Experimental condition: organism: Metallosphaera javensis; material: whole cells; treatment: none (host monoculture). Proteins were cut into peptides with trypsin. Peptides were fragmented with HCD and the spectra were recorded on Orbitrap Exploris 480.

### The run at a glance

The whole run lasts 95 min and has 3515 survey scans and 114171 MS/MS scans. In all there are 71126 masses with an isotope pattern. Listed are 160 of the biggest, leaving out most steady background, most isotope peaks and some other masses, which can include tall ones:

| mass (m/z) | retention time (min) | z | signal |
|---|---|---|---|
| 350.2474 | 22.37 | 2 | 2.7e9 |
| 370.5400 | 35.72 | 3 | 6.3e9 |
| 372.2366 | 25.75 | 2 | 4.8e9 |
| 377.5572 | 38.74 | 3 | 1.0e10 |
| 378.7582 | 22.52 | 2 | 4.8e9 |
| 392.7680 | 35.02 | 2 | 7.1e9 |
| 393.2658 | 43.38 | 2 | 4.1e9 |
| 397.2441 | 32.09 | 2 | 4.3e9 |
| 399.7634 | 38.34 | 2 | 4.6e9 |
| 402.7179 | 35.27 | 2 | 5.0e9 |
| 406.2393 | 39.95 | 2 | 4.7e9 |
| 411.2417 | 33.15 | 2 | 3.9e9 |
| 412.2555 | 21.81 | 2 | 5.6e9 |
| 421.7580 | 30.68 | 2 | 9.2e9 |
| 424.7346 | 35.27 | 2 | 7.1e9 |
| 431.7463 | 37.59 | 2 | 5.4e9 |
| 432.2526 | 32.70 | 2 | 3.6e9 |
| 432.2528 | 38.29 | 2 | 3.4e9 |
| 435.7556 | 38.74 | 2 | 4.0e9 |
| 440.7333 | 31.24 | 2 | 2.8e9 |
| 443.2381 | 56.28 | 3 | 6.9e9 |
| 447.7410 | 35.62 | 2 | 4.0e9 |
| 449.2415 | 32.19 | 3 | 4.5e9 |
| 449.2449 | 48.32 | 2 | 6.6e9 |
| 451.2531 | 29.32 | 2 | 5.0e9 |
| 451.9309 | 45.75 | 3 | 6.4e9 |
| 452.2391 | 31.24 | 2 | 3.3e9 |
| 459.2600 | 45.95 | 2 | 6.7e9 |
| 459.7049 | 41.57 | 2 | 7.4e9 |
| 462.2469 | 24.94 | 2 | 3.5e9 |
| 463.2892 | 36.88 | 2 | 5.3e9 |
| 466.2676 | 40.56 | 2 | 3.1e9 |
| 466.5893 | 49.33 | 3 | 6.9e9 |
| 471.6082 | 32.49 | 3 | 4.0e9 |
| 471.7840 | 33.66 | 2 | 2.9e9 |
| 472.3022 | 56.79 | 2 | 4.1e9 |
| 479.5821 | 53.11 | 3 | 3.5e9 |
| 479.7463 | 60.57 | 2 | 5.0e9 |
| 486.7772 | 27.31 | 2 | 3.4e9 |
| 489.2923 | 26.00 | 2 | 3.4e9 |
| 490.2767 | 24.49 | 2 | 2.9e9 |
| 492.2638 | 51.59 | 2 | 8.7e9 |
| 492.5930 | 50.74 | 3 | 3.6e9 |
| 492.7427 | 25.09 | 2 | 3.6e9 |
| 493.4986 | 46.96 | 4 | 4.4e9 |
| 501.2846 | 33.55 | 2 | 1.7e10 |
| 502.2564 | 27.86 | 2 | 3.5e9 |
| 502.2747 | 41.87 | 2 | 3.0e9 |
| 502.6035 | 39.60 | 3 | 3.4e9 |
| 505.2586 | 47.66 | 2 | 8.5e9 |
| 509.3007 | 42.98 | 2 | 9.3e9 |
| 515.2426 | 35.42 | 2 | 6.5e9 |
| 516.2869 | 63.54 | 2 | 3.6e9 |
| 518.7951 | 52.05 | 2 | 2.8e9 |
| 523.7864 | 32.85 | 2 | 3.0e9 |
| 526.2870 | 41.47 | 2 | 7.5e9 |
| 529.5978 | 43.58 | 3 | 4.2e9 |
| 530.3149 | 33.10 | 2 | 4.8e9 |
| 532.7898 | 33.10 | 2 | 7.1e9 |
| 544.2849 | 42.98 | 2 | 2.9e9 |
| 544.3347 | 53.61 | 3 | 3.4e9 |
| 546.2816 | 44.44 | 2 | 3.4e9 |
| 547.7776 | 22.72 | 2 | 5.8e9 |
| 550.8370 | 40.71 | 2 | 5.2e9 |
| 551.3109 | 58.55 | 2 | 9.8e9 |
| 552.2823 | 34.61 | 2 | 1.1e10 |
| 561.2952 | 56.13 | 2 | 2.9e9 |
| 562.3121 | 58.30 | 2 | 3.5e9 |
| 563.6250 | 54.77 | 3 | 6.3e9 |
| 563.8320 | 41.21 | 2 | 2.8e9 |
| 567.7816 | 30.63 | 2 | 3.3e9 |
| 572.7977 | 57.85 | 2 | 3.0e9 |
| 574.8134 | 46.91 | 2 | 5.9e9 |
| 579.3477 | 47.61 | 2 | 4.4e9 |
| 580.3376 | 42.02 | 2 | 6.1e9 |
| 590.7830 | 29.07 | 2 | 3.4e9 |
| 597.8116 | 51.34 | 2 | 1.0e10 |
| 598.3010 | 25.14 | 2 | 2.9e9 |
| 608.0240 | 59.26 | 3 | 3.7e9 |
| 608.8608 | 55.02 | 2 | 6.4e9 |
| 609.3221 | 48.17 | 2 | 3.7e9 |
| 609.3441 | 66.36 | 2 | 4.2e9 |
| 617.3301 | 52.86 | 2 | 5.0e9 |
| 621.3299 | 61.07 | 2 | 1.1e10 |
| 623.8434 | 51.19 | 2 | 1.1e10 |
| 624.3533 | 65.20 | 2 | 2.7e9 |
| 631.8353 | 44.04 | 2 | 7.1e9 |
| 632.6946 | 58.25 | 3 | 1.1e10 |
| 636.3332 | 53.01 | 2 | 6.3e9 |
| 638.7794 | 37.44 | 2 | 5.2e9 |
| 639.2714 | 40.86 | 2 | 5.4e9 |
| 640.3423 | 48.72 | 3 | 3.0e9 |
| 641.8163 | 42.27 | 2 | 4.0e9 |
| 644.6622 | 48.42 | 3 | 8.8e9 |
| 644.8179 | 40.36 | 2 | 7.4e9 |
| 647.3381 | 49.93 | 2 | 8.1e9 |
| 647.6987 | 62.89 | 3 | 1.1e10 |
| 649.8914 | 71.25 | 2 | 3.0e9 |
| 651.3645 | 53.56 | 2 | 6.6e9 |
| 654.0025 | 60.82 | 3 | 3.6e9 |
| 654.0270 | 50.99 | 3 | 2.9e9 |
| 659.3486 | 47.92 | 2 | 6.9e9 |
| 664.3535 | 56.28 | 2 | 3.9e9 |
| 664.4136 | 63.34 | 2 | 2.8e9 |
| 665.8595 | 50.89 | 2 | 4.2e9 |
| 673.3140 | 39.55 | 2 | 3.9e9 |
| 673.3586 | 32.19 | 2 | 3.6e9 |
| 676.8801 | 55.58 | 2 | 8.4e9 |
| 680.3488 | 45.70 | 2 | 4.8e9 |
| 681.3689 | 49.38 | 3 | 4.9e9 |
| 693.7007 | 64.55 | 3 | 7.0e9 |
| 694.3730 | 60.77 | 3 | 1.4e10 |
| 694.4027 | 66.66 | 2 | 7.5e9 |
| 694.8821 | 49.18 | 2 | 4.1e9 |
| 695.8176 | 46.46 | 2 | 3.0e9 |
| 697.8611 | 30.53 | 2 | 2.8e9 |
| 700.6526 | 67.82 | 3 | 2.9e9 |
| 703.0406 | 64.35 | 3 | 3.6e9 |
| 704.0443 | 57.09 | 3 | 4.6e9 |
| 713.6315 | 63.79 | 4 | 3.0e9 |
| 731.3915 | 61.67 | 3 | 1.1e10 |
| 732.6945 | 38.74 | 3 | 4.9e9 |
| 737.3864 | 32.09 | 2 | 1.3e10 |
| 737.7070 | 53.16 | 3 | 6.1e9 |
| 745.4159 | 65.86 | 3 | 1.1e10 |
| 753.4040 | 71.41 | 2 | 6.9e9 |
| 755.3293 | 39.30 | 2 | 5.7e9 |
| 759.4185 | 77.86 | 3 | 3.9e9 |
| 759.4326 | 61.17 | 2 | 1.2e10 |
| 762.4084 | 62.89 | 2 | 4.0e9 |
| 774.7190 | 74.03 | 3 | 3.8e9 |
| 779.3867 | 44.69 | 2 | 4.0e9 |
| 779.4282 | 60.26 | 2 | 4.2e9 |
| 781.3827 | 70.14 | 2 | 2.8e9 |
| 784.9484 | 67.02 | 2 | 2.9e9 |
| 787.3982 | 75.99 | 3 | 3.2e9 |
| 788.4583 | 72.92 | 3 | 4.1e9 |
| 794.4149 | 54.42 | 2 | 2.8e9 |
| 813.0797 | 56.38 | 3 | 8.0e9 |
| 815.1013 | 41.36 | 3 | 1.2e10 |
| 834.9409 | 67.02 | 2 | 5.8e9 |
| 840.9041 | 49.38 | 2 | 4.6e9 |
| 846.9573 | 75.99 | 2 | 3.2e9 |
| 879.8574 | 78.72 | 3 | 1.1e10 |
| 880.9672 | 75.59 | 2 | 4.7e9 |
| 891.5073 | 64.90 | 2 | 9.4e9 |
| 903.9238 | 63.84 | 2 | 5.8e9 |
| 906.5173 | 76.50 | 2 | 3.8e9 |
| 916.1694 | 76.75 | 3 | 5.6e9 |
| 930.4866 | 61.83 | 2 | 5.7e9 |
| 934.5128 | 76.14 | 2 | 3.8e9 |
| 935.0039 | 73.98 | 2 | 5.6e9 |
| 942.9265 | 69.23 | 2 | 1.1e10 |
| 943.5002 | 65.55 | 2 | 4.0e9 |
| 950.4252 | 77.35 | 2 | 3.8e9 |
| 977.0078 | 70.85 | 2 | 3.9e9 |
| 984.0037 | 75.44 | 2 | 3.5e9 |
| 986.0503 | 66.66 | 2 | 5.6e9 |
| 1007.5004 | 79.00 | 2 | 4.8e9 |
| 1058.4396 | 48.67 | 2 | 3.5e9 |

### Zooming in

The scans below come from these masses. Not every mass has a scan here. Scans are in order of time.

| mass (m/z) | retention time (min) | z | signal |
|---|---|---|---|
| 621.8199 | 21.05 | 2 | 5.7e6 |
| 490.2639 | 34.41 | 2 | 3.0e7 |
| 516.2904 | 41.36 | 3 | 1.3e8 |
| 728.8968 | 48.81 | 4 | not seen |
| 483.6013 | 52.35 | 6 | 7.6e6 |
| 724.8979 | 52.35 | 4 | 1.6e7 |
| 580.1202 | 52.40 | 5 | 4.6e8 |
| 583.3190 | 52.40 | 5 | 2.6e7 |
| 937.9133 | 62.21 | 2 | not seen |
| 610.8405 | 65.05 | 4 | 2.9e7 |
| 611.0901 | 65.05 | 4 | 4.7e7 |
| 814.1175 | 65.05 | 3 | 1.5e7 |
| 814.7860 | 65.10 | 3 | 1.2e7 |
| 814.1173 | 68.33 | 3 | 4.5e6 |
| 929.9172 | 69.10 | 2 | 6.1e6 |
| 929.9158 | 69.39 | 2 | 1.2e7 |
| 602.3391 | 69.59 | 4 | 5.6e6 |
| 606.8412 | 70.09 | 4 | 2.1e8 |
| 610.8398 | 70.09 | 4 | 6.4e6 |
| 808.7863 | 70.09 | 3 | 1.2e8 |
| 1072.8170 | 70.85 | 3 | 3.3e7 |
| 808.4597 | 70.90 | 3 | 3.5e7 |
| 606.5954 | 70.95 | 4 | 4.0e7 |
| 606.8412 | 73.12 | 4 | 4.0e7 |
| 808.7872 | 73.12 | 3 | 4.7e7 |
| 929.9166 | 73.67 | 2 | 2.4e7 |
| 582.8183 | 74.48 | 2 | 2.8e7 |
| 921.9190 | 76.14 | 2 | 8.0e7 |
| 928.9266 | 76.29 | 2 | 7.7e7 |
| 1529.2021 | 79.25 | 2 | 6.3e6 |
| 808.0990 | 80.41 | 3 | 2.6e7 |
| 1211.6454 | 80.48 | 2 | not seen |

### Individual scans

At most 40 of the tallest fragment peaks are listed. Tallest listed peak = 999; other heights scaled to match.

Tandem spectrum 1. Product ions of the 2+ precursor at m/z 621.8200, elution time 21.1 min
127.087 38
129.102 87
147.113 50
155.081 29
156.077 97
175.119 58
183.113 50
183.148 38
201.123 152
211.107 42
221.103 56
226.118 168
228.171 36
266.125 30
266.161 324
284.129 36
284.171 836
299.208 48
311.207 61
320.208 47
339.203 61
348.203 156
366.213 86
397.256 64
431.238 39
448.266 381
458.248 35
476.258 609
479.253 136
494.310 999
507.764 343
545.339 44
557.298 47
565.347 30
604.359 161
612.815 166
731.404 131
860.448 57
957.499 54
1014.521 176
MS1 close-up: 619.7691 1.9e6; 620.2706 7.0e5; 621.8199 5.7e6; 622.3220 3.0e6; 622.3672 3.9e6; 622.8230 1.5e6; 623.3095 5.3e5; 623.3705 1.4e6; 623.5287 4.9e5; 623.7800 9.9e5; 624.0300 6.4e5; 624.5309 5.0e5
Identified fragments: nothing assigned
Call: no reliable match

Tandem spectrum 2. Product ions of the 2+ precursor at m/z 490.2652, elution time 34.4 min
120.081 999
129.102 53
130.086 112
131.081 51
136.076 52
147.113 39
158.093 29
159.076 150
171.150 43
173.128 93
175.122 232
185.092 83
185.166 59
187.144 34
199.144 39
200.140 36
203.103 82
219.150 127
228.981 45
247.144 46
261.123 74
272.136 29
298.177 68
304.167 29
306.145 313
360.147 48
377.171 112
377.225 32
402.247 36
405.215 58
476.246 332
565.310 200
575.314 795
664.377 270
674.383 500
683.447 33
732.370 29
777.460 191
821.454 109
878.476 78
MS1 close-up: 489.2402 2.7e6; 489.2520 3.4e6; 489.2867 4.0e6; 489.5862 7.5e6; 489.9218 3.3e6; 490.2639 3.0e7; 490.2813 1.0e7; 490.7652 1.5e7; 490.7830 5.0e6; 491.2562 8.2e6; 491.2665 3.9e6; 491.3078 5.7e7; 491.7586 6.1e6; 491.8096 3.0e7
Identified fragments: 175.122 y1; 476.246 y4; 575.314 y5; 674.383 y6; 821.454 y7; 878.476 y8; 159.076 b2; 306.145 b3; 405.215 b4; 158.093 y1-NH3; 272.136 y2-H2O; 360.147 y3-NH3; 131.081 a2; 171.150 int(VV-CO); 199.144 int(VV); 219.150 int(FV-CO); 247.144 int(FV); 304.167 int(GFV); 120.081 F immonium
Call: TGFVVVSDR
Certainty: very high, 99%
Runners-up: none in contention

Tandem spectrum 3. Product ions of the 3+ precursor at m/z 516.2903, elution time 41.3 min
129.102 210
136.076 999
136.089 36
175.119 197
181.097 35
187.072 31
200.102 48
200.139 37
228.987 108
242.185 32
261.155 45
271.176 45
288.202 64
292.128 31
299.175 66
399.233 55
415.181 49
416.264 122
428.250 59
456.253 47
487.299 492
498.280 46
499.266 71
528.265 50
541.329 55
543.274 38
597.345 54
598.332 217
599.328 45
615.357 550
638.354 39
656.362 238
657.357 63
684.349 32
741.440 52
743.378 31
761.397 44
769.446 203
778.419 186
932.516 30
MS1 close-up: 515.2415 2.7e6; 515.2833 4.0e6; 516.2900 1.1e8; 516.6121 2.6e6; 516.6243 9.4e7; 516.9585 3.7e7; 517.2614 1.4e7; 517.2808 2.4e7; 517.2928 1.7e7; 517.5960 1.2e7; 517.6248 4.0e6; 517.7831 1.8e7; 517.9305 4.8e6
Identified fragments: 175.119 y1; 288.202 y2; 416.264 y3; 487.299 y4; 615.357 y5; 778.419 y6; 242.185 b2; 428.250 b4; 541.329 b5; 656.362 b6; 769.446 b7; 932.516 b8; 271.176 y2-NH3; 136.089 y2-NH3 2+; 399.233 y3-NH3; 598.332 y5-NH3; 761.397 y6-NH3; 638.354 b6-H2O; 187.072 int(GE); 200.102 int(QA); 292.128 int(YQ); 415.181 int(GEID); 136.076 Y immonium
Call: LKGEIDLYQAQLR
Certainty: very high, 98%
Runners-up: none in contention

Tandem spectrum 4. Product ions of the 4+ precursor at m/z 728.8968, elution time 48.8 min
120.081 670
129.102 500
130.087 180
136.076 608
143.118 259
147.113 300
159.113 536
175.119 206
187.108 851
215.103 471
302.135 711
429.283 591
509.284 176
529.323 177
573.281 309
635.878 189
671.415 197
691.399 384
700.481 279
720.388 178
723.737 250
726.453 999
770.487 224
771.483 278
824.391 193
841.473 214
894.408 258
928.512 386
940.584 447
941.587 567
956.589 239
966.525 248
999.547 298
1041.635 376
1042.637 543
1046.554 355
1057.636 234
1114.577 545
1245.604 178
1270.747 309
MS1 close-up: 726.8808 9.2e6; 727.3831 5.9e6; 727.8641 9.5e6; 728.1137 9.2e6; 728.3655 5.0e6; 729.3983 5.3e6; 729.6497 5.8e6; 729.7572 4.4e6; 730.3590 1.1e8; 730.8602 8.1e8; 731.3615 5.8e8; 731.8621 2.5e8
Identified fragments: 175.119 y1; 573.281 y5; 509.284 y5-CH4SO
Call: KGGTIEDSILVHGLVLDKEVVHPGM[+15.9949]PR
Certainty: low, 60%
Runners-up: none in contention

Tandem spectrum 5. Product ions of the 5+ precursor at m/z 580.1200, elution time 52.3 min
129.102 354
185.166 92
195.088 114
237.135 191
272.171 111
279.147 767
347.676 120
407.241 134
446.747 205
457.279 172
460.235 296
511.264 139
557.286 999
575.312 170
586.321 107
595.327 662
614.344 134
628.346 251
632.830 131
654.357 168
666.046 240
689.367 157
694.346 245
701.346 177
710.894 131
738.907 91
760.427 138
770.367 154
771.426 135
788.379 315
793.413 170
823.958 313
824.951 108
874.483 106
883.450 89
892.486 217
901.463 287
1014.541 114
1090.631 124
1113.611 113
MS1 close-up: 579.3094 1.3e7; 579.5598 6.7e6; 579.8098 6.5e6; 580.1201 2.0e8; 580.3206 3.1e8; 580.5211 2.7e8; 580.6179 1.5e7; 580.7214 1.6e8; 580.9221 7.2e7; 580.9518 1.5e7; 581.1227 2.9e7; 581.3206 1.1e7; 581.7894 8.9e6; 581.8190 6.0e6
Identified fragments: 272.171 y2; 460.235 y4; 557.286 y5; 279.147 y5 2+; 694.346 y6; 347.676 y6 2+; 793.413 y7; 892.486 y8; 446.747 y8 2+; 511.264 y9 2+; 575.312 y10 2+; 632.830 y11 2+; 689.367 y12 2+; 738.907 y13 2+; 823.958 y15 2+; 595.327 y16 3+; 628.346 y17 3+; 666.046 y18 3+; 457.279 b5; 586.321 b6; 701.346 b7; 788.379 b8; 901.463 b9; 1014.541 b10; 1113.611 b11; 654.357 b13 2+; 710.894 b14 2+; 760.427 b15 2+; 874.483 b17 2+; 770.367 b8-H2O; 883.450 b9-H2O; 195.088 int(HG); 237.135 int(VH); 407.241 int(LVHG)
Call: KGGTIEDSILVHGLVLDKEVVHPGMPR
Certainty: very high, 99%
Runners-up: none in contention

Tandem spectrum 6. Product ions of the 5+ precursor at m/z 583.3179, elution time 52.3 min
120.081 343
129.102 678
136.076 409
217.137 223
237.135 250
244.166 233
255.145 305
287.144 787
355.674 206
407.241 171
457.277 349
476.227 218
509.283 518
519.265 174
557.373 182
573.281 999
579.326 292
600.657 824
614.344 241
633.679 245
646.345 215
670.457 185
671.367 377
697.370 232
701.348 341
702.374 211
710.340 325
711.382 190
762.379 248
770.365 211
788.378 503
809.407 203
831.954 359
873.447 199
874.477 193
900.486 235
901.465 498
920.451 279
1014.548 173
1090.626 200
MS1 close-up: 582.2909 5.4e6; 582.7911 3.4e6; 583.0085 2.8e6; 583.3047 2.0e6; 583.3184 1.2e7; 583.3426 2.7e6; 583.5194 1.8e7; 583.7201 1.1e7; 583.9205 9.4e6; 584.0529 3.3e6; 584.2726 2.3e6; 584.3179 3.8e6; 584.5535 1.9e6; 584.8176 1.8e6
Against scan 5, this peptide measures about 15.99 Da heavier. The peaks in common include that scan's b5, b7, b8, b9, b10 and b17 2+. Shifted by that mass, divided by the ion's charge: scan 5's y4 to 476.227, y5 to 573.281, y5 2+ to 287.144, y6 to 710.340, y6 2+ to 355.674.
Identified fragments: 476.227 y4; 573.281 y5; 287.144 y5 2+; 710.340 y6; 355.674 y6 2+; 809.407 y7; 519.265 y9 2+; 697.370 y12 2+; 831.954 y15 2+; 900.486 y16 2+; 600.657 y16 3+; 633.679 y17 3+; 671.367 y18 3+; 457.277 b5; 701.348 b7; 788.378 b8; 901.465 b9; 1014.548 b10; 874.477 b17 2+; 255.145 y2-NH3; 509.283 y5-CH4SO; 646.345 y6-CH4SO; 770.365 b8-H2O; 702.374 b14-NH3 2+; 237.135 int(VH); 407.241 int(LVHG)
Call: KGGTIEDSILVHGLVLDKEVVHPGM[+15.9949]PR
Certainty: very high, 99%
Runners-up: none in contention

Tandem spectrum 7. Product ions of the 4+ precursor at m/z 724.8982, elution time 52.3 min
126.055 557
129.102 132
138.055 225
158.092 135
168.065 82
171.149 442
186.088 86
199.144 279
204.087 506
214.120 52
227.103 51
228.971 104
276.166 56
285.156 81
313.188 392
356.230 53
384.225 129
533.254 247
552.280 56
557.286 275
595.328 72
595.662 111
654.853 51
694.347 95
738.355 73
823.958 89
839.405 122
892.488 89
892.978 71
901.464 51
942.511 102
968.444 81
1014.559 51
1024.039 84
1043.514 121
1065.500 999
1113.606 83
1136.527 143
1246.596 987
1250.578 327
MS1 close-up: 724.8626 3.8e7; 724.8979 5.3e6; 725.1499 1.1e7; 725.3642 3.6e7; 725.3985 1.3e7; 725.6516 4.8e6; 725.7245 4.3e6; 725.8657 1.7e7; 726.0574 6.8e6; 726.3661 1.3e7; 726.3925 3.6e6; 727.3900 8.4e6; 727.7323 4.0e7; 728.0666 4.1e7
Same neutral mass as scan 5, at another charge and at about the same time. Shared peaks include scan 5's b9, b10, b11, y5, y6, y8, y15 2+ and y16 3+.
Identified fragments: 557.286 y5; 694.347 y6; 892.488 y8; 823.958 y15 2+; 595.328 y16 3+; 901.464 b9; 1014.559 b10; 1113.606 b11; 158.092 y1-NH3; 595.662 y16 3+ M+1
Call: KGGTIEDSILVHGLVLDKEVVHPGMPR
Certainty: high, 90%
Runners-up: none in contention

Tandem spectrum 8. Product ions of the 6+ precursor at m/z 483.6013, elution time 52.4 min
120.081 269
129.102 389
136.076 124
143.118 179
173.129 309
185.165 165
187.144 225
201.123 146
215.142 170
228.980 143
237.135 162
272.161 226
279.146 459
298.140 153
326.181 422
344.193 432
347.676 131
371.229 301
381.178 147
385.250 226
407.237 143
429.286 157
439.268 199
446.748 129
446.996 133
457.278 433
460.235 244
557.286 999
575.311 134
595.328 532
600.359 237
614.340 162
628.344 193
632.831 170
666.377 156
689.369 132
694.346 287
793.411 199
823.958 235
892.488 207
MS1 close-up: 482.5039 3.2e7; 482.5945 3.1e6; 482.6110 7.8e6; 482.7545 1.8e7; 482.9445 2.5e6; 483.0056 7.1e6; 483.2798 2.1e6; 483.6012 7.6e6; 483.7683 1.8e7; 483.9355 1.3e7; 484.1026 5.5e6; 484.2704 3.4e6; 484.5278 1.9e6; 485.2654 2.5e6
The same neutral mass as scan 7, in a different charge state and at about the same time. Shared peaks include that scan's y5, y6, y8, y15 2+ and y16 3+.
Identified fragments: 460.235 y4; 557.286 y5; 279.146 y5 2+; 694.346 y6; 347.676 y6 2+; 793.411 y7; 892.488 y8; 446.748 y8 2+; 575.311 y10 2+; 632.831 y11 2+; 689.369 y12 2+; 823.958 y15 2+; 595.328 y16 3+; 628.344 y17 3+; 344.193 b4; 457.278 b5; 326.181 b4-H2O; 439.268 b5-H2O; 429.286 a5; 173.129 int(SI-CO); 201.123 int(SI); 237.135 int(VH); 272.161 int(GTI)
Call: KGGTIEDSILVHGLVLDKEVVHPGMPR
Certainty: very high, 99%
Runners-up: none in contention

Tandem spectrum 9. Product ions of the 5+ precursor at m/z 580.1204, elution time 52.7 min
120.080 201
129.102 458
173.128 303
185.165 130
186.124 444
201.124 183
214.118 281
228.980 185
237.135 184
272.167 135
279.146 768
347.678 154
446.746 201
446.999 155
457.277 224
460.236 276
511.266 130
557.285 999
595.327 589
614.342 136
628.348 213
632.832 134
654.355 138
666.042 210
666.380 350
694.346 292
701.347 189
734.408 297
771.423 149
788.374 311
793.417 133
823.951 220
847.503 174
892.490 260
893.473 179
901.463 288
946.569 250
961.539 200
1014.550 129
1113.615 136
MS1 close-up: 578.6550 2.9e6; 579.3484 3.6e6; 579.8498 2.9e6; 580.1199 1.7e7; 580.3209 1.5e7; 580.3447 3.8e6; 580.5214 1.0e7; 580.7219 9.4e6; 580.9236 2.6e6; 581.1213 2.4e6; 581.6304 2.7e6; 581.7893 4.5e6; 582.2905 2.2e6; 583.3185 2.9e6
The same neutral mass as scan 8, at another charge and at about the same time. The peaks in common include scan 8's y6 2+, y7, y8, y8 2+, y11 2+, y15 2+, y16 3+ and y17 3+.
Identified fragments: 272.167 y2; 460.236 y4; 557.285 y5; 279.146 y5 2+; 694.346 y6; 347.678 y6 2+; 793.417 y7; 892.490 y8; 446.746 y8 2+; 511.266 y9 2+; 632.832 y11 2+; 823.951 y15 2+; 595.327 y16 3+; 628.348 y17 3+; 666.042 y18 3+; 186.124 b2; 457.277 b5; 701.347 b7; 788.374 b8; 901.463 b9; 1014.550 b10; 1113.615 b11; 654.355 b13 2+; 173.128 int(SI-CO); 201.124 int(SI); 237.135 int(VH); 666.380 y18 3+ M+1
Call: KGGTIEDSILVHGLVLDKEVVHPGMPR
Certainty: very high, 99%
Runners-up: none in contention

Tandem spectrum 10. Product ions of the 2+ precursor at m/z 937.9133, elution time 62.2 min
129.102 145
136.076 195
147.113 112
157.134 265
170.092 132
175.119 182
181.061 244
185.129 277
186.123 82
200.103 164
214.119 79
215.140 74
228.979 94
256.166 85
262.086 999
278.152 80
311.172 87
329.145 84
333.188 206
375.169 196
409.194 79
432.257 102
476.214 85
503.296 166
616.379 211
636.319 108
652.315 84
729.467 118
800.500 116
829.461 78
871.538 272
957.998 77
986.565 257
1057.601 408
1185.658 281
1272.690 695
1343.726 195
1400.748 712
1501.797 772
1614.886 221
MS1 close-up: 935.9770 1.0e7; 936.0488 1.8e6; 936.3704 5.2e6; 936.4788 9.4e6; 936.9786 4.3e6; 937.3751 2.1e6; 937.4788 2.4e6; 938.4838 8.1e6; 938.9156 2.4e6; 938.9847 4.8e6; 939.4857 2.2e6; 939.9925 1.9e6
Identified fragments: 147.113 y1; 278.152 y2; 409.194 y3; 636.319 y5; 185.129 b2; 256.166 b3; 129.102 y1-H2O; 157.134 a2
Call: ALAQM[+15.9949]DM[+15.9949]DSMINLMMK
Certainty: low, 45%
Runners-up: ALAQM[+15.9949]DMDSM[+15.9949]INLMMK - very low, 25%; ALAQMDM[+15.9949]DSM[+15.9949]INLMMK - very low, 20%
Localization is not certain.
Probable co-eluting peptide: NM[+15.9949]ITGASQADAAILAVSAR/2 at m/z 938.48, with 175.119 y1; 262.086 b2; 333.188 y3; 375.169 b3; 432.257 y4; 476.214 b4; 503.296 y5; 616.379 y6; 729.467 y7; 800.500 y8; 871.538 y9; 986.565 y10; 1057.601 y11; 1185.658 y12; 1272.690 y13; 1343.726 y14; 1400.748 y15; 1501.797 y16; 1614.886 y17

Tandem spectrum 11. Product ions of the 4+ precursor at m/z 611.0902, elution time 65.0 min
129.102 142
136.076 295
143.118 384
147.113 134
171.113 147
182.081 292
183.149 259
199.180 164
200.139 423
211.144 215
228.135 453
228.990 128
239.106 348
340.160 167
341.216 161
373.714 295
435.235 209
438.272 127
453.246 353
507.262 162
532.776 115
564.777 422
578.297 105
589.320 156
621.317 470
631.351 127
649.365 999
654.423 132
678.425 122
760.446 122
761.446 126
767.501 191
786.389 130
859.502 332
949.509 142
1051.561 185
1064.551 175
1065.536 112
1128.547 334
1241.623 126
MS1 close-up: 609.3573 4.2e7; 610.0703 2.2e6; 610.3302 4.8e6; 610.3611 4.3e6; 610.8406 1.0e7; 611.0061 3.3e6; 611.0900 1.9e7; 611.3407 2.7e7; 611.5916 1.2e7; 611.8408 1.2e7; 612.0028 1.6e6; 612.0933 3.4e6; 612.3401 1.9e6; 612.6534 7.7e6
Identified fragments: 147.113 y1; 578.297 y5; 786.389 y7; 507.262 y10 2+; 1128.547 y11; 564.777 y11 2+; 1241.623 y12; 621.317 y12 2+; 340.160 b3; 453.246 b4; 649.365 b6; 373.714 b7 2+; 859.502 b8; 129.102 y1-H2O; 1064.551 y11-CH4SO; 532.776 y11-CH4SO 2+; 589.320 y12-CH4SO 2+; 435.235 b4-H2O; 631.351 b6-H2O; 143.118 int(GL-CO); 171.113 int(GL); 183.149 int(LP-CO); 200.139 int(LN-CO); 211.144 int(LP); 228.135 int(LN); 341.216 int(LLN); 438.272 int(PLLN)
Call: THTLPVPLLNILN[+0.9840]GGLHAGNM[+15.9949]LK isolated at M+1
Certainty: high, 90%
Runners-up: none in contention

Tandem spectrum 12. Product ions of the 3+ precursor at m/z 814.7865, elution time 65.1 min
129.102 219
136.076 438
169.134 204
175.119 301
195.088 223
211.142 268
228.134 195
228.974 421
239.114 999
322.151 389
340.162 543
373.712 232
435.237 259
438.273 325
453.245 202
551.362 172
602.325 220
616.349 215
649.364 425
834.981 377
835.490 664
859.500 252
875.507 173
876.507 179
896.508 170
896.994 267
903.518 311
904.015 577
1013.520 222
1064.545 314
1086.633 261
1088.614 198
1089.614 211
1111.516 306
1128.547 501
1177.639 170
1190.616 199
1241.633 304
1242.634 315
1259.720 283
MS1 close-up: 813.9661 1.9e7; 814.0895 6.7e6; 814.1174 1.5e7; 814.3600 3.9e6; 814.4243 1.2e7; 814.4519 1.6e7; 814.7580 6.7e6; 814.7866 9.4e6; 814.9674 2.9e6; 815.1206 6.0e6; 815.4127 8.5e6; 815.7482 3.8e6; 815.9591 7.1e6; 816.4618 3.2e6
Identified fragments: 1013.520 y10; 1128.547 y11; 1241.633 y12; 239.114 b2; 340.162 b3; 453.245 b4; 649.364 b6; 373.712 b7 2+; 859.500 b8; 1086.633 b10; 896.508 b17 2+; 129.102 y1-H2O; 1064.545 y11-CH4SO; 1111.516 y11-NH3; 1177.639 y12-CH4SO; 322.151 b3-H2O; 435.237 b4-H2O; 211.142 int(LP); 228.134 int(LN); 438.273 int(PLLN); 1242.634 y12 M+1
Call: THTLPVPLLNILN[+0.9840]GGLHAGNM[+15.9949]LK isolated at M+2
Certainty: high, 90%
Runners-up: none in contention

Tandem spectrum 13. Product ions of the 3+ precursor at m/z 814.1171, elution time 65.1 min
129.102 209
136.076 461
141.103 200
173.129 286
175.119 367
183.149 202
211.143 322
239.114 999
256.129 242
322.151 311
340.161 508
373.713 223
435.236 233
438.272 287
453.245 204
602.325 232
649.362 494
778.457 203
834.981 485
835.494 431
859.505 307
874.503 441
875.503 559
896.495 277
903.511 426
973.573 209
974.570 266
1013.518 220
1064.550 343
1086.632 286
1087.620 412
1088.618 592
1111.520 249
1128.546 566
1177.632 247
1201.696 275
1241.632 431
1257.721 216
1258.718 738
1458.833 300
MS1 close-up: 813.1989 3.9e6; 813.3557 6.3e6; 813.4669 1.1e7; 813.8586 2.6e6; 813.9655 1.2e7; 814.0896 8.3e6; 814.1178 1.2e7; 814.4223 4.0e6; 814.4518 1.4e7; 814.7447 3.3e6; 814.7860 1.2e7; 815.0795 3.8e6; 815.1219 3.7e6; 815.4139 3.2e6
Identified fragments: 1013.518 y10; 1128.546 y11; 1241.632 y12; 239.114 b2; 340.161 b3; 453.245 b4; 649.362 b6; 373.713 b7 2+; 859.505 b8; 1086.632 b10; 129.102 y1-H2O; 1064.550 y11-CH4SO; 1111.520 y11-NH3; 1177.632 y12-CH4SO; 322.151 b3-H2O; 435.236 b4-H2O; 438.272 int(PLLN)
Call: THTLPVPLLNILN[+0.9840]GGLHAGNM[+15.9949]LK
Certainty: high, 90%
Runners-up: none in contention

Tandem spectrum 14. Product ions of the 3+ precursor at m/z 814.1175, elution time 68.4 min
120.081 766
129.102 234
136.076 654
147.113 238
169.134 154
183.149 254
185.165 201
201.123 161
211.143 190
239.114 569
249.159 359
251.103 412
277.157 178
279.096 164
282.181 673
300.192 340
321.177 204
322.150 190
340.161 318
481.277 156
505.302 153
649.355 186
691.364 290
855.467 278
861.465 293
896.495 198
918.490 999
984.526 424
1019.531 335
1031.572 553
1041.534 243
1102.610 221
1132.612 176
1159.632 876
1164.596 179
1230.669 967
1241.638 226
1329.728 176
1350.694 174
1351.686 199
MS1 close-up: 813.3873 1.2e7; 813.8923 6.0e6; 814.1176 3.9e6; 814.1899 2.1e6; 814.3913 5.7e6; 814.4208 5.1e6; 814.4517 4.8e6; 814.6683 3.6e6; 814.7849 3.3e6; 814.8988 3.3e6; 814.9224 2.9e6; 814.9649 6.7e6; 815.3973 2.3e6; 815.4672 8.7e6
Identified fragments: 147.113 y1; 1241.638 y12; 239.114 b2; 340.161 b3; 649.355 b6; 896.495 b17 2+; 129.102 y1-H2O; 322.150 b3-H2O
Call: THTLPVPLLNILN[+0.9840]GGLHAGNM[+15.9949]LK
Certainty: low, 40%
Runners-up: THTLPVPLLNILNGGLHAGN[+0.9840]M[+15.9949]LK - very low, 10%
Localization is not certain.

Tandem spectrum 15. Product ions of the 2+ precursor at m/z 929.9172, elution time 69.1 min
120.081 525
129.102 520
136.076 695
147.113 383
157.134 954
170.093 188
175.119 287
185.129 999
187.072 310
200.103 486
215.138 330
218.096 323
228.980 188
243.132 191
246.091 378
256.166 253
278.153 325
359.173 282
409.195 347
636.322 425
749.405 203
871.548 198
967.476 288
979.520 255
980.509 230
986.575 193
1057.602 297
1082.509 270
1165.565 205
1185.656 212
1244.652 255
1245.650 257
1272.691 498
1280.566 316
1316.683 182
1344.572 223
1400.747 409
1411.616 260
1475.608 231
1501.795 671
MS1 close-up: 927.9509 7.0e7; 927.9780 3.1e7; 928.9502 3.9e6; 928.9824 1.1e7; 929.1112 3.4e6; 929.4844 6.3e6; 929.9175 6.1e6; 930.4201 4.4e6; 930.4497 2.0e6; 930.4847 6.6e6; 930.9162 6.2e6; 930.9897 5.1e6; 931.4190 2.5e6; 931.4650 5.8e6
Identified fragments: 147.113 y1; 278.153 y2; 409.195 y3; 636.322 y5; 749.405 y6; 967.476 y8; 1082.509 y9; 1344.572 y11; 1475.608 y12; 185.129 b2; 256.166 b3; 129.102 y1-H2O; 1280.566 y11-CH4SO; 1411.616 y12-CH4SO; 157.134 a2
Call: ALAQMDM[+15.9949]DSMINLMMK
Certainty: high, 95%
Runners-up: none in contention
Probable co-eluting peptide: NMITGASQADAAILAVSAR/2 at m/z 930.48, with 175.119 y1; 246.091 b2; 359.173 b3; 1057.602 y11; 1185.656 y12; 1272.691 y13; 1400.747 y15; 1501.795 y16

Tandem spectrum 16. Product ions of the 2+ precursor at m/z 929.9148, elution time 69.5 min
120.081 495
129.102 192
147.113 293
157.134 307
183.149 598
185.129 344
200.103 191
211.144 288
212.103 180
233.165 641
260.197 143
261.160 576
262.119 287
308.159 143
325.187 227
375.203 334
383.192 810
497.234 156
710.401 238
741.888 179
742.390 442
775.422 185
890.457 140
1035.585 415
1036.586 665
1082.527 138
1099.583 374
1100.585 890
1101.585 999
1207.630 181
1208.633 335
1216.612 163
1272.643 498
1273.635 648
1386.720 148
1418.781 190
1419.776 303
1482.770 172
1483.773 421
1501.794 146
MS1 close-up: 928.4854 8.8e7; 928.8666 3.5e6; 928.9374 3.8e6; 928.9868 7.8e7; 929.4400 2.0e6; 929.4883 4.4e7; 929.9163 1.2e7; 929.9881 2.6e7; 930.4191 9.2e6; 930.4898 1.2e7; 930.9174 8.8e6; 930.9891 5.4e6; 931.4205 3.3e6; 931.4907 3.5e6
Identified fragments: 147.113 y1; 185.129 b2; 129.102 y1-H2O; 157.134 a2
Call: ALAQM[+15.9949]DMDSMINLMMK
Certainty: very low, 20%
Runners-up: ALAQMDM[+15.9949]DSMINLMMK - very low, 20%; ALAQMDMDSM[+15.9949]INLMMK - very low, 10%; ALAQMDMDSMINLM[+15.9949]MK - very low, 5%
Localization is not certain.

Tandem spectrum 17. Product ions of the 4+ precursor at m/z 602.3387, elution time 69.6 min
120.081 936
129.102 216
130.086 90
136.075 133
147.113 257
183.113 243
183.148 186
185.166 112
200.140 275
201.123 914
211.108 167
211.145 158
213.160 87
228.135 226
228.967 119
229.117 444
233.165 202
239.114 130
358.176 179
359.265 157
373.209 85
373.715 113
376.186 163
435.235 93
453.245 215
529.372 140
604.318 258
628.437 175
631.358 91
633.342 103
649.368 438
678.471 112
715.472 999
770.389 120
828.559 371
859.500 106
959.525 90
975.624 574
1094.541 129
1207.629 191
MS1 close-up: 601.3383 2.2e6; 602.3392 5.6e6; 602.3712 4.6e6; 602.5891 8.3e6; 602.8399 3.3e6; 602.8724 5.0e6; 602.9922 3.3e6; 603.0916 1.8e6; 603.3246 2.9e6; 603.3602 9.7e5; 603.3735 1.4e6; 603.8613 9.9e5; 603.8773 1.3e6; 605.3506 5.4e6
Identified fragments: 147.113 y1; 633.342 y6; 1094.541 y11; 1207.629 y12; 604.318 y12 2+; 239.114 b2; 453.245 b4; 649.368 b6; 373.715 b7 2+; 859.500 b8; 129.102 y1-H2O; 130.086 y1-NH3; 435.235 b4-H2O; 631.358 b6-H2O; 228.135 int(GGL)
Call: THTLPVPLLNILN[-17.0265]GGLHAGNMLK
Certainty: very low, 35%
Runners-up: none in contention

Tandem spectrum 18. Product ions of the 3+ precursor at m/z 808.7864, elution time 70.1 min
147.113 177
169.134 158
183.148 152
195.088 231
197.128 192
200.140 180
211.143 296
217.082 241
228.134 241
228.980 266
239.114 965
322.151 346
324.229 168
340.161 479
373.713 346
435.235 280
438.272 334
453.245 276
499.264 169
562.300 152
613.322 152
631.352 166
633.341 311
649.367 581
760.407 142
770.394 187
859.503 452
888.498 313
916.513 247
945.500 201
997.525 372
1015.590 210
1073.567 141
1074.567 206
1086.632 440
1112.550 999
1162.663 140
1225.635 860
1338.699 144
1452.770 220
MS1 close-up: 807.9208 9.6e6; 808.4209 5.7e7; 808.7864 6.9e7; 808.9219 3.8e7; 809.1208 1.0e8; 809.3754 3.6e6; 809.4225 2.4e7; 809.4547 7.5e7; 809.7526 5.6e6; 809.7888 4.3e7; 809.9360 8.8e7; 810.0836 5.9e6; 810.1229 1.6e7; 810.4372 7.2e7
Compared with scan 13, this peptide measures about 15.99 Da lighter. The peaks in common include scan 13's b2, b3, b4, b6, b7 2+, b8 and b10. Moved by the same mass: scan 13's y10 to 997.525, y11 to 1112.550, y12 to 1225.635.
Identified fragments: 147.113 y1; 562.300 y5; 633.341 y6; 770.394 y7; 997.525 y10; 499.264 y10 2+; 1112.550 y11; 1225.635 y12; 613.322 y12 2+; 1452.770 y14; 888.498 y17 2+; 239.114 b2; 340.161 b3; 453.245 b4; 649.367 b6; 373.713 b7 2+; 859.503 b8; 1086.632 b10; 322.151 b3-H2O; 435.235 b4-H2O; 631.352 b6-H2O; 1074.567 b21-NH3 2+; 169.134 int(PV-CO); 183.148 int(LP-CO); 197.128 int(PV); 200.140 int(LN-CO); 211.143 int(LP); 228.134 int(LN); 324.229 int(PLL); 438.272 int(PLLN)
Call: THTLPVPLLNILN[+0.9840]GGLHAGNMLK
Certainty: very high, 99%
Runners-up: none in contention

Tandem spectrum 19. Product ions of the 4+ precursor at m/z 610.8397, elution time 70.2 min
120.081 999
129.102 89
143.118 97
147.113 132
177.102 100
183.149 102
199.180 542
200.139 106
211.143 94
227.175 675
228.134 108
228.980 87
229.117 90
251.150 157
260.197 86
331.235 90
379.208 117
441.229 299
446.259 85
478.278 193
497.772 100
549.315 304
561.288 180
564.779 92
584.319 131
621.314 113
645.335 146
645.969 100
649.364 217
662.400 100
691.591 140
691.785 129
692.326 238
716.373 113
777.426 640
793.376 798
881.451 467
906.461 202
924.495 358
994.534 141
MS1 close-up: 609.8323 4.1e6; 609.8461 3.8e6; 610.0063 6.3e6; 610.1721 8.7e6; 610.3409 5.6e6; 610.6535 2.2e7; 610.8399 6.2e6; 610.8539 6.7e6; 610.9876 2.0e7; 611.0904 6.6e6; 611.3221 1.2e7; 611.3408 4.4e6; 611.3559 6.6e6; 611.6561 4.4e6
Identified fragments: nothing assigned
Call: unassigned

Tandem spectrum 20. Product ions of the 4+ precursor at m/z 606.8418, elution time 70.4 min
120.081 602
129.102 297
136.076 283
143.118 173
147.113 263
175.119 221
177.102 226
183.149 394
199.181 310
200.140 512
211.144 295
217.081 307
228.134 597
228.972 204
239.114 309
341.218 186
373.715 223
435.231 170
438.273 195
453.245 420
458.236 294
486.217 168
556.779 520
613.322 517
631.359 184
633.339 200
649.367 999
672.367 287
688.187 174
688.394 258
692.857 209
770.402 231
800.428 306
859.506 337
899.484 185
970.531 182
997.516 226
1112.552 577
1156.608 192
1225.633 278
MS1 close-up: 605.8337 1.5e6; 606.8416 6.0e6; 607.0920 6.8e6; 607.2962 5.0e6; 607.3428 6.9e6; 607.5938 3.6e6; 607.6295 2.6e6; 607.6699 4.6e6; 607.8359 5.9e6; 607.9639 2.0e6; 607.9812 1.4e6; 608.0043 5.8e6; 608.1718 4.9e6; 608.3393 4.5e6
The same neutral mass as scan 18, at another charge and at about the same time. Recurring here: that scan's b8, y1, y6, y7, y10, y11, y12 and y12 2+.
Identified fragments: 147.113 y1; 633.339 y6; 770.402 y7; 997.516 y10; 1112.552 y11; 556.779 y11 2+; 1225.633 y12; 613.322 y12 2+; 239.114 b2; 453.245 b4; 649.367 b6; 373.715 b7 2+; 859.506 b8; 129.102 y1-H2O; 435.231 b4-H2O; 631.359 b6-H2O; 183.149 int(LP-CO); 200.140 int(LN-CO); 211.144 int(LP); 228.134 int(LN); 341.218 int(LLN); 438.273 int(PLLN)
Call: THTLPVPLLNILN[+0.9840]GGLHAGNMLK
Certainty: very high, 98%
Runners-up: none in contention

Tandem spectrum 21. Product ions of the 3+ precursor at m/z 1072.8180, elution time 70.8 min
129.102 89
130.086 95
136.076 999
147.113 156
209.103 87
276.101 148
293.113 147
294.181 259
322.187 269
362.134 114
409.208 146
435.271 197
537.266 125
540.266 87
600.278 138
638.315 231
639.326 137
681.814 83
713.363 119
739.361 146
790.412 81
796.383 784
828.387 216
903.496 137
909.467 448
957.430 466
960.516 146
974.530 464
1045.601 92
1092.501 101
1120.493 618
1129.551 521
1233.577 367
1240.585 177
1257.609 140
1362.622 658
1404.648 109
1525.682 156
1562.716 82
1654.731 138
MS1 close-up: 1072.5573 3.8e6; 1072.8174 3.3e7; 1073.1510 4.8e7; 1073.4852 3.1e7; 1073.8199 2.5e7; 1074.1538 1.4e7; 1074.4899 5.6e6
Identified fragments: 147.113 y1; 294.181 y2; 409.208 y3; 537.266 y4; 638.315 y5; 739.361 y6; 796.383 y7; 909.467 y8; 1129.551 y10; 1257.609 y11; 600.278 b5; 713.363 b6; 129.102 y1-H2O; 130.086 y1-NH3; 1240.585 y11-NH3; 1525.682 b26-H2O 2+; 293.113 int(EY); 136.076 Y immonium
Call: ALYHDLEEYLEYESAMQGYLGTTQDFK isolated at M+2
Certainty: moderate, 80%
Runners-up: ALYHDLEEYLEYESAMQ[+0.9840]GYLGTTQDFK isolated at M+1 - very low, 10%
Deamidation and a 13C precursor both add about 1 Da.

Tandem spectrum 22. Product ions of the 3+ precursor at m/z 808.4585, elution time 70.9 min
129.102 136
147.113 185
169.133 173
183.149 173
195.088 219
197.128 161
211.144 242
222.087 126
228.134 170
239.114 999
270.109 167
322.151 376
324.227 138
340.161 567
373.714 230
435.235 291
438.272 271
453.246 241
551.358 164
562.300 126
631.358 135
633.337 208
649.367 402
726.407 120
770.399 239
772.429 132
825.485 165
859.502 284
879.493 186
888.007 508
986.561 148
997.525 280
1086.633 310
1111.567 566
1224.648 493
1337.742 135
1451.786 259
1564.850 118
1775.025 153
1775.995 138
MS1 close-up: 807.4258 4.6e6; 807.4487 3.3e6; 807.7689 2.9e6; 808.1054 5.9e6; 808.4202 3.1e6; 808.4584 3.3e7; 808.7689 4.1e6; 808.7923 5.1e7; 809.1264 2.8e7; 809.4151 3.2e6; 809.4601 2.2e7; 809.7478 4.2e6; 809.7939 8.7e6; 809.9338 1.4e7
Relative to scan 18, the neutral mass is about 0.98 Da lighter. Shared peaks include that scan's b7 2+, b8, b10, y1, y5, y6, y7 and y10. Shifted by that mass, divided by the ion's charge: scan 18's y11 to 1111.567, y12 to 1224.648, y14 to 1451.786, y17 2+ to 888.007.
Identified fragments: 147.113 y1; 562.300 y5; 633.337 y6; 770.399 y7; 997.525 y10; 1111.567 y11; 1224.648 y12; 1337.742 y13; 1451.786 y14; 1564.850 y15; 888.007 y17 2+; 239.114 b2; 340.161 b3; 453.246 b4; 649.367 b6; 373.714 b7 2+; 859.502 b8; 1086.633 b10; 129.102 y1-H2O; 879.493 y17-NH3 2+; 322.151 b3-H2O; 435.235 b4-H2O; 631.358 b6-H2O; 169.133 int(PV-CO); 183.149 int(LP-CO); 197.128 int(PV); 211.144 int(LP); 228.134 int(LN); 324.227 int(PLL); 438.272 int(PLLN); 551.358 int(PLLNI)
Call: THTLPVPLLNILNGGLHAGNMLK
Certainty: very high, 99%
Runners-up: none in contention

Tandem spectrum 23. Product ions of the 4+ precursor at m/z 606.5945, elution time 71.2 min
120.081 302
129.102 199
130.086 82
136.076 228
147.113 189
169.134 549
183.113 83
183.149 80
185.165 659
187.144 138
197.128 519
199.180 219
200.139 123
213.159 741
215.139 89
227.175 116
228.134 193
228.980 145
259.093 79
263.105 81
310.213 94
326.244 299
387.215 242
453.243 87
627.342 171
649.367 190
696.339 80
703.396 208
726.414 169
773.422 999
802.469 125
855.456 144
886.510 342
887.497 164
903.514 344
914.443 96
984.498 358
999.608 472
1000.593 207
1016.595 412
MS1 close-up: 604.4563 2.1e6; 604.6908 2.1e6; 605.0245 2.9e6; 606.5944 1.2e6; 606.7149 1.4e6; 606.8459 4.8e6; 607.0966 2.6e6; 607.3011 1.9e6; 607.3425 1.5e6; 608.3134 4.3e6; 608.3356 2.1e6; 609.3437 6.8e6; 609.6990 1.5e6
Same neutral mass as scan 22, in a different charge state and at about the same time. Shared peaks include that scan's b4, b6 and y1.
Identified fragments: 147.113 y1; 453.243 b4; 649.367 b6; 129.102 y1-H2O; 130.086 y1-NH3; 887.497 b17-NH3 2+
Call: THTLPVPLLNILNGGLHAGNMLK
Certainty: low, 60%
Runners-up: none in contention

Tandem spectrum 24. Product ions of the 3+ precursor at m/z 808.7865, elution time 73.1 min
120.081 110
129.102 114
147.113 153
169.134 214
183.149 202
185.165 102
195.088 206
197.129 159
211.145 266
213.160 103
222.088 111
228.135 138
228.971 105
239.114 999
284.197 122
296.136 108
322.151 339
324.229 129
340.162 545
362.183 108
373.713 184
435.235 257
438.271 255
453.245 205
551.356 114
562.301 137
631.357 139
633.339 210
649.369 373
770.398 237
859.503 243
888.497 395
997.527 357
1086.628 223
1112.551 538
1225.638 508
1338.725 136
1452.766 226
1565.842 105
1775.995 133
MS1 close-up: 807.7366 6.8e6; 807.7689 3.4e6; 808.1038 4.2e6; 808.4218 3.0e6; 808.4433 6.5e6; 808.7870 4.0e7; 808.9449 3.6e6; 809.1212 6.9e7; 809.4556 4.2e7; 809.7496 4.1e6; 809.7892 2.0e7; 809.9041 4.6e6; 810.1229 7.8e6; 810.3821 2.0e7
The same precursor as scan 18, but 3 min later. The peaks in common include that scan's y5, y6, y7, y10, y11, y12, y14 and y17 2+.
Identified fragments: 147.113 y1; 562.301 y5; 633.339 y6; 770.398 y7; 997.527 y10; 1112.551 y11; 1225.638 y12; 1338.725 y13; 1452.766 y14; 1565.842 y15; 1775.995 y17; 888.497 y17 2+; 239.114 b2; 340.162 b3; 453.245 b4; 649.369 b6; 373.713 b7 2+; 859.503 b8; 1086.628 b10; 129.102 y1-H2O; 322.151 b3-H2O; 435.235 b4-H2O; 631.357 b6-H2O; 169.134 int(PV-CO); 183.149 int(LP-CO); 197.129 int(PV); 211.145 int(LP); 228.135 int(LN); 324.229 int(PLL); 438.271 int(PLLN); 551.356 int(PLLNI)
Call: THTLPVPLLNILN[+0.9840]GGLHAGNMLK
Certainty: very high, 99%
Runners-up: none in contention

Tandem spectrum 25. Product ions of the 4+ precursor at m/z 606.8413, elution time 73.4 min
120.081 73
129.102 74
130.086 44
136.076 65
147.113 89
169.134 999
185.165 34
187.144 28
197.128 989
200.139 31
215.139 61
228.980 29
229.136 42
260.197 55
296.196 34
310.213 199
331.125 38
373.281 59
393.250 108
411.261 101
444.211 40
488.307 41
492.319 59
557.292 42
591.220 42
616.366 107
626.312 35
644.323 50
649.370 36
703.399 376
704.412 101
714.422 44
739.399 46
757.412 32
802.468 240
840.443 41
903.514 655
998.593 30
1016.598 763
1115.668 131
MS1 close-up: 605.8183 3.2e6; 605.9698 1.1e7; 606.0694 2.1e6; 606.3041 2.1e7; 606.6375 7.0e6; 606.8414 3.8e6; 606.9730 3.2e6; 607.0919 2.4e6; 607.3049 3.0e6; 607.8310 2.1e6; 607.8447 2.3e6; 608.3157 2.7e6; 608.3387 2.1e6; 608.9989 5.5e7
Identified fragments: 147.113 y1; 260.197 y2; 373.281 y3; 187.144 y3 2+; 488.307 y4; 129.102 y1-H2O; 130.086 y1-NH3; 120.081 F immonium; 136.076 Y immonium
Call: LSKELGLVELVSFYLEDDLLK isolated at M+1
Certainty: very low, 30%
Runners-up: THTLPVPLLNILN[+0.9840]GGLHAGNMLK - very low, 5%
Another sequence also explains some of the peaks.

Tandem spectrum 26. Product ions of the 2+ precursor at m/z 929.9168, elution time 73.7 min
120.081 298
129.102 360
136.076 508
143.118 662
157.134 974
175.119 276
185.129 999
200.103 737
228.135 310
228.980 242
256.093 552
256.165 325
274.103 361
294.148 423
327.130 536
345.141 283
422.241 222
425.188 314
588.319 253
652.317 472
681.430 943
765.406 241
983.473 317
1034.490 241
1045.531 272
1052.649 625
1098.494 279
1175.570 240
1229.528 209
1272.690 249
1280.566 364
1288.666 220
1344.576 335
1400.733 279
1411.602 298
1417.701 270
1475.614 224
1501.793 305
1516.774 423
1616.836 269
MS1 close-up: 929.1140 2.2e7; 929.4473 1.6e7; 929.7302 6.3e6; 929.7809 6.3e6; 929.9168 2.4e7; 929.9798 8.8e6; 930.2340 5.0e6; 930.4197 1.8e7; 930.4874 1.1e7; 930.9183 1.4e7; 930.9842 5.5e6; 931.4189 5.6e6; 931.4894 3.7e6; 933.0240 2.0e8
Same precursor as scan 15, but 5 min later. A modification may sit on another residue here, which would move the fragments between the two sites. Recurring here: scan 15's b2, b3, y11 and y12.
Identified fragments: 294.148 y2; 425.188 y3; 652.317 y5; 765.406 y6; 983.473 y8; 1098.494 y9; 1229.528 y10; 1344.576 y11; 1475.614 y12; 185.129 b2; 256.165 b3; 129.102 y1-H2O; 588.319 y5-CH4SO; 1280.566 y11-CH4SO; 1411.602 y12-CH4SO; 157.134 a2
Call: ALAQMDMDSMINLMM[+15.9949]K
Certainty: high, 95%
Runners-up: ALAQMDMDSMINLM[+15.9949]MK - very low, 5%
Localization is not certain.

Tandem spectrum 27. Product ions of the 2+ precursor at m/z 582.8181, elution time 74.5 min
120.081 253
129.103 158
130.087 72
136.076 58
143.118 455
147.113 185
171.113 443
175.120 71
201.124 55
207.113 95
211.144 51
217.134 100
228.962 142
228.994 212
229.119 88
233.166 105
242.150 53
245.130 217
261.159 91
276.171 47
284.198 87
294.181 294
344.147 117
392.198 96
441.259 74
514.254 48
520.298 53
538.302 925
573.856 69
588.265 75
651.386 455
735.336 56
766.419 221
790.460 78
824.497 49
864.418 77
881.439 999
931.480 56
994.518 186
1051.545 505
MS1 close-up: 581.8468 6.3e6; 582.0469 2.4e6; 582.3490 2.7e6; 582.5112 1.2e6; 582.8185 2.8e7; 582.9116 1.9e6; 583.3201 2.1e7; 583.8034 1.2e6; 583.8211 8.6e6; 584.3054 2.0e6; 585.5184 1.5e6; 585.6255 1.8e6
Identified fragments: 147.113 y1; 294.181 y2; 538.302 y4; 651.386 y5; 766.419 y6; 881.439 y7; 994.518 y8; 1051.545 y9; 171.113 b2; 284.198 b3; 514.254 b5; 129.103 y1-H2O; 130.087 y1-NH3; 276.171 y2-H2O; 864.418 y7-NH3; 143.118 a2; 201.124 int(LN[+0.9840]-CO); 211.144 int(LP); 217.134 int(PF-CO); 229.119 int(LN[+0.9840]); 245.130 int(PF); 344.147 int(LN[+0.9840]D); 392.198 int(PFF); 120.081 F immonium
Call: LGLN[+0.9840]DLPFFK
Certainty: very high, 99%
Runners-up: none in contention

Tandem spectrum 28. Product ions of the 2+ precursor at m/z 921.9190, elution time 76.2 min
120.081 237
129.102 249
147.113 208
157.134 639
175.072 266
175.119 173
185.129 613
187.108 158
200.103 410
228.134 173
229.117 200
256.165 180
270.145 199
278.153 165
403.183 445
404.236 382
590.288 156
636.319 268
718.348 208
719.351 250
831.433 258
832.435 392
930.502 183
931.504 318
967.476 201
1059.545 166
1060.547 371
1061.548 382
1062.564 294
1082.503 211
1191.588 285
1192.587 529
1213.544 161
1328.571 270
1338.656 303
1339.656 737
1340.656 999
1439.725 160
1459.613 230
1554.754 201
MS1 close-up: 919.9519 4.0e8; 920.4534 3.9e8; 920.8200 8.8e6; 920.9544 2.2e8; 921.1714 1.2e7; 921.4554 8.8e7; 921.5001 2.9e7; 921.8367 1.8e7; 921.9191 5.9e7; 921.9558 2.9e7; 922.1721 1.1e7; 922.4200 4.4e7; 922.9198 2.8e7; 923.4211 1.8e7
Against scan 26, the neutral mass is about 16.00 Da lighter. Shared peaks include that scan's b2 and b3. Moved by the same mass: scan 26's y2 to 278.153, y5 to 636.319, y8 to 967.476, y9 to 1082.503, y10 to 1213.544.
Identified fragments: 147.113 y1; 278.153 y2; 636.319 y5; 967.476 y8; 1082.503 y9; 1213.544 y10; 1328.571 y11; 1459.613 y12; 185.129 b2; 256.165 b3; 129.102 y1-H2O; 157.134 a2
Call: ALAQMDMDSMINLMMK
Certainty: very high, 99%
Runners-up: none in contention

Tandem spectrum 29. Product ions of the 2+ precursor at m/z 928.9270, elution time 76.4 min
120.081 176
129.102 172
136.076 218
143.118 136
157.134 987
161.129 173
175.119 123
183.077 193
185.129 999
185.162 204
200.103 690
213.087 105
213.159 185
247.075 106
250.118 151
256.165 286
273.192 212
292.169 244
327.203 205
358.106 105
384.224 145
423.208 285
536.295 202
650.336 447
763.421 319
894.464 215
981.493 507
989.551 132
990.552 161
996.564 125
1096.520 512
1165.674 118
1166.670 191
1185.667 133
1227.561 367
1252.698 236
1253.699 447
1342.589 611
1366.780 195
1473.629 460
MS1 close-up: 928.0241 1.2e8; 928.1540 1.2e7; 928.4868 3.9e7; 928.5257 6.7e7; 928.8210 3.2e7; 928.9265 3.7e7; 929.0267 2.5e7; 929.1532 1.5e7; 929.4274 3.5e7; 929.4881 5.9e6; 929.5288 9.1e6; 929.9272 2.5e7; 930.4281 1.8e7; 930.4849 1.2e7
Identified fragments: nothing assigned
Call: unidentified

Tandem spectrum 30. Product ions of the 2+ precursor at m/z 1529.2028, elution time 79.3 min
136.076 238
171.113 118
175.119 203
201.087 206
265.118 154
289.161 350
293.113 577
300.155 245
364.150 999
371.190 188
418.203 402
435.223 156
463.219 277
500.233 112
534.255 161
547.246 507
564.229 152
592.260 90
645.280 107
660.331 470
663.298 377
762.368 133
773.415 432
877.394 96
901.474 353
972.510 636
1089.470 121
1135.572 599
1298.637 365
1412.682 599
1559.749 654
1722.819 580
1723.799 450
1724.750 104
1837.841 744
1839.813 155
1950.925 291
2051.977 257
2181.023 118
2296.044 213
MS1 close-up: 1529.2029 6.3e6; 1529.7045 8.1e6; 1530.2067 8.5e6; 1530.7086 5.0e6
Identified fragments: 175.119 y1; 289.161 y2; 418.203 y3; 547.246 y4; 660.331 y5; 773.415 y6; 901.474 y7; 972.510 y8; 1135.572 y9; 1298.637 y10; 1412.682 y11; 1559.749 y12; 1722.819 y13; 1837.841 y14; 1950.925 y15; 2051.977 y16; 2181.023 y17; 2296.044 y18; 293.113 b2; 364.150 b3; 463.219 b4; 534.255 b5; 663.298 b6; 762.368 b7; 877.394 b8; 1089.470 b10-H2O; 265.118 a2; 435.223 a4; 171.113 int(AV); 201.087 int(EA); 300.155 int(EAV); 371.190 int(EAVA); 136.076 Y immonium
Call: YEAVAEVDETIDYFNYYAQLLEENR
Certainty: very high, 99%
Runners-up: none in contention

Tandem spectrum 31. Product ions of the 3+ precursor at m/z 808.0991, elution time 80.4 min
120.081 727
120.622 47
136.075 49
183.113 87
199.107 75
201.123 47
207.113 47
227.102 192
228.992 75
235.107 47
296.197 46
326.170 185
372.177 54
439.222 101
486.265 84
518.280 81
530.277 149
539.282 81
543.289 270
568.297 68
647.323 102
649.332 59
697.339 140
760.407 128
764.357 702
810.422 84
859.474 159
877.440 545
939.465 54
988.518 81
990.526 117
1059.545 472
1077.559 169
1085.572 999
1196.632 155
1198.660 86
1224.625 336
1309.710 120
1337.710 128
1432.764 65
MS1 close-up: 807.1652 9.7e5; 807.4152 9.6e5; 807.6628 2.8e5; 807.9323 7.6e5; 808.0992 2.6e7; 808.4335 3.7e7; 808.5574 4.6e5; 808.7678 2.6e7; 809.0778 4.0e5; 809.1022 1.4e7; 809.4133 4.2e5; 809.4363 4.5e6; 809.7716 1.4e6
Identified fragments: 518.280 y4; 647.323 y5; 760.407 y6; 859.474 y7; 988.518 y8; 1085.572 y9; 543.289 y9 2+; 1198.660 y10; 1432.764 y12; 486.265 b4; 649.332 b5; 764.357 b6; 877.440 b7; 439.222 b7 2+; 990.526 b8; 1077.559 b9; 539.282 b9 2+; 1224.625 b10; 1337.710 b11; 1059.545 b9-H2O; 530.277 b9-H2O 2+; 1196.632 a10; 1309.710 a11; 183.113 int(TV-H2O); 199.107 int(PE-CO); 201.123 int(TV); 207.113 int(SF-CO); 227.102 int(PE); 235.107 int(SF); 326.170 int(PEV); 372.177 int(IEE); 568.297 int(PEVIE); 697.339 int(PEVIEE); 120.081 F immonium; 136.075 Y immonium
Call: RETVYDIISFIPEVIEELEK
Certainty: very high, 99%
Runners-up: none in contention

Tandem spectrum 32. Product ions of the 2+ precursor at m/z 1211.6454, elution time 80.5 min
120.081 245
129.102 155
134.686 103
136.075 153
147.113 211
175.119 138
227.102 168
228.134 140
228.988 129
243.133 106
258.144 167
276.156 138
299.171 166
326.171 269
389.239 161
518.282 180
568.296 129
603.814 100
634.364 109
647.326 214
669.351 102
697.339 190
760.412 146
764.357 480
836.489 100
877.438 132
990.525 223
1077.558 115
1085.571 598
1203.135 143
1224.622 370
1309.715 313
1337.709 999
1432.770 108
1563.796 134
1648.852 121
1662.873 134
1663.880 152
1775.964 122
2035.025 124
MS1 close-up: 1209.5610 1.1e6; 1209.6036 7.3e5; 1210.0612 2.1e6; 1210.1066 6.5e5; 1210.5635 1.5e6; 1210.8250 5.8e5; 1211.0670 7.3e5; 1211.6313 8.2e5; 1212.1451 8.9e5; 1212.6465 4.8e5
Same neutral mass as scan 31, in a different charge state and at about the same time. Recurring here: that scan's b9, b10, b11, y4, y5, y6, y9 and y12.
Identified fragments: 147.113 y1; 276.156 y2; 389.239 y3; 518.282 y4; 647.326 y5; 760.412 y6; 1085.571 y9; 1432.770 y12; 764.357 b6; 877.438 b7; 990.525 b8; 1077.558 b9; 1224.622 b10; 1337.709 b11; 669.351 b11 2+; 1563.796 b13; 1662.873 b14; 1775.964 b15; 129.102 y1-H2O; 258.144 y2-H2O; 603.814 b10-H2O 2+; 1309.715 a11; 1203.135 prec-NH3 2+; 227.102 int(PE); 243.133 int(IE); 326.171 int(PEV); 568.296 int(PEVIE); 697.339 int(PEVIEE); 120.081 F immonium; 136.075 Y immonium; 1663.880 b14 M+1
Call: RETVYDIISFIPEVIEELEK
Certainty: very high, 99%
Runners-up: none in contention

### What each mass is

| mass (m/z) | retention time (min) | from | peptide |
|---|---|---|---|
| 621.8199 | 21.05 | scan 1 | unknown |
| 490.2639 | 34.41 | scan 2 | TGFVVVSDR |
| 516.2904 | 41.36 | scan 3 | LKGEIDLYQAQLR |
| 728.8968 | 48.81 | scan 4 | KGGTIEDSILVHGLVLDKEVVHPGM[+15.9949]PR (uncertain) |
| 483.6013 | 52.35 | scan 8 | KGGTIEDSILVHGLVLDKEVVHPGMPR |
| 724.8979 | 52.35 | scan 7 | KGGTIEDSILVHGLVLDKEVVHPGMPR |
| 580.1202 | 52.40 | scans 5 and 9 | KGGTIEDSILVHGLVLDKEVVHPGMPR |
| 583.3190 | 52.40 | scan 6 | KGGTIEDSILVHGLVLDKEVVHPGM[+15.9949]PR |
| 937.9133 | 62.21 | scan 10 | ALAQM[+15.9949]DM[+15.9949]DSMINLMMK (site uncertain) |
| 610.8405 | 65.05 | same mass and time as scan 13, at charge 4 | THTLPVPLLNILN[+0.9840]GGLHAGNM[+15.9949]LK |
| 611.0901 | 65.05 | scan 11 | THTLPVPLLNILN[+0.9840]GGLHAGNM[+15.9949]LK isolated at M+1 |
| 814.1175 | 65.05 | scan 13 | THTLPVPLLNILN[+0.9840]GGLHAGNM[+15.9949]LK |
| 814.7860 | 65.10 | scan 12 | THTLPVPLLNILN[+0.9840]GGLHAGNM[+15.9949]LK isolated at M+2 |
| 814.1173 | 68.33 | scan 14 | THTLPVPLLNILN[+0.9840]GGLHAGNM[+15.9949]LK (only a guess) |
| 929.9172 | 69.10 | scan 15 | ALAQMDM[+15.9949]DSMINLMMK |
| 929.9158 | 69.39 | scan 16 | ALAQM[+15.9949]DMDSMINLMMK (only a guess) |
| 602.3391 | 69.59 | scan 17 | THTLPVPLLNILN[-17.0265]GGLHAGNMLK (only a guess) |
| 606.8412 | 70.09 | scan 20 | THTLPVPLLNILN[+0.9840]GGLHAGNMLK |
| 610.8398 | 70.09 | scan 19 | unknown |
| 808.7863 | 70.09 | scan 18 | THTLPVPLLNILN[+0.9840]GGLHAGNMLK |
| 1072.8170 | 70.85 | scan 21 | ALYHDLEEYLEYESAMQGYLGTTQDFK isolated at M+2 (uncertain) |
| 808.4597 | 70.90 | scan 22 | THTLPVPLLNILNGGLHAGNMLK |
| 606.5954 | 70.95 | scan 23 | THTLPVPLLNILNGGLHAGNMLK (uncertain) |
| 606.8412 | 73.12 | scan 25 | LSKELGLVELVSFYLEDDLLK isolated at M+1 (only a guess) |
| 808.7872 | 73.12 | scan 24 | THTLPVPLLNILN[+0.9840]GGLHAGNMLK |
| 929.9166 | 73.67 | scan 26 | ALAQMDMDSMINLMM[+15.9949]K (site uncertain) |
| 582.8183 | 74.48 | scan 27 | LGLN[+0.9840]DLPFFK |
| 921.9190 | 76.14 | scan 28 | ALAQMDMDSMINLMMK |
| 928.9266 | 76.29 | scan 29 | unknown |
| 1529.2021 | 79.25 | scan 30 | YEAVAEVDETIDYFNYYAQLLEENR |
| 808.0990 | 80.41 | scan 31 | RETVYDIISFIPEVIEELEK |
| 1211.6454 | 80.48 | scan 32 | RETVYDIISFIPEVIEELEK |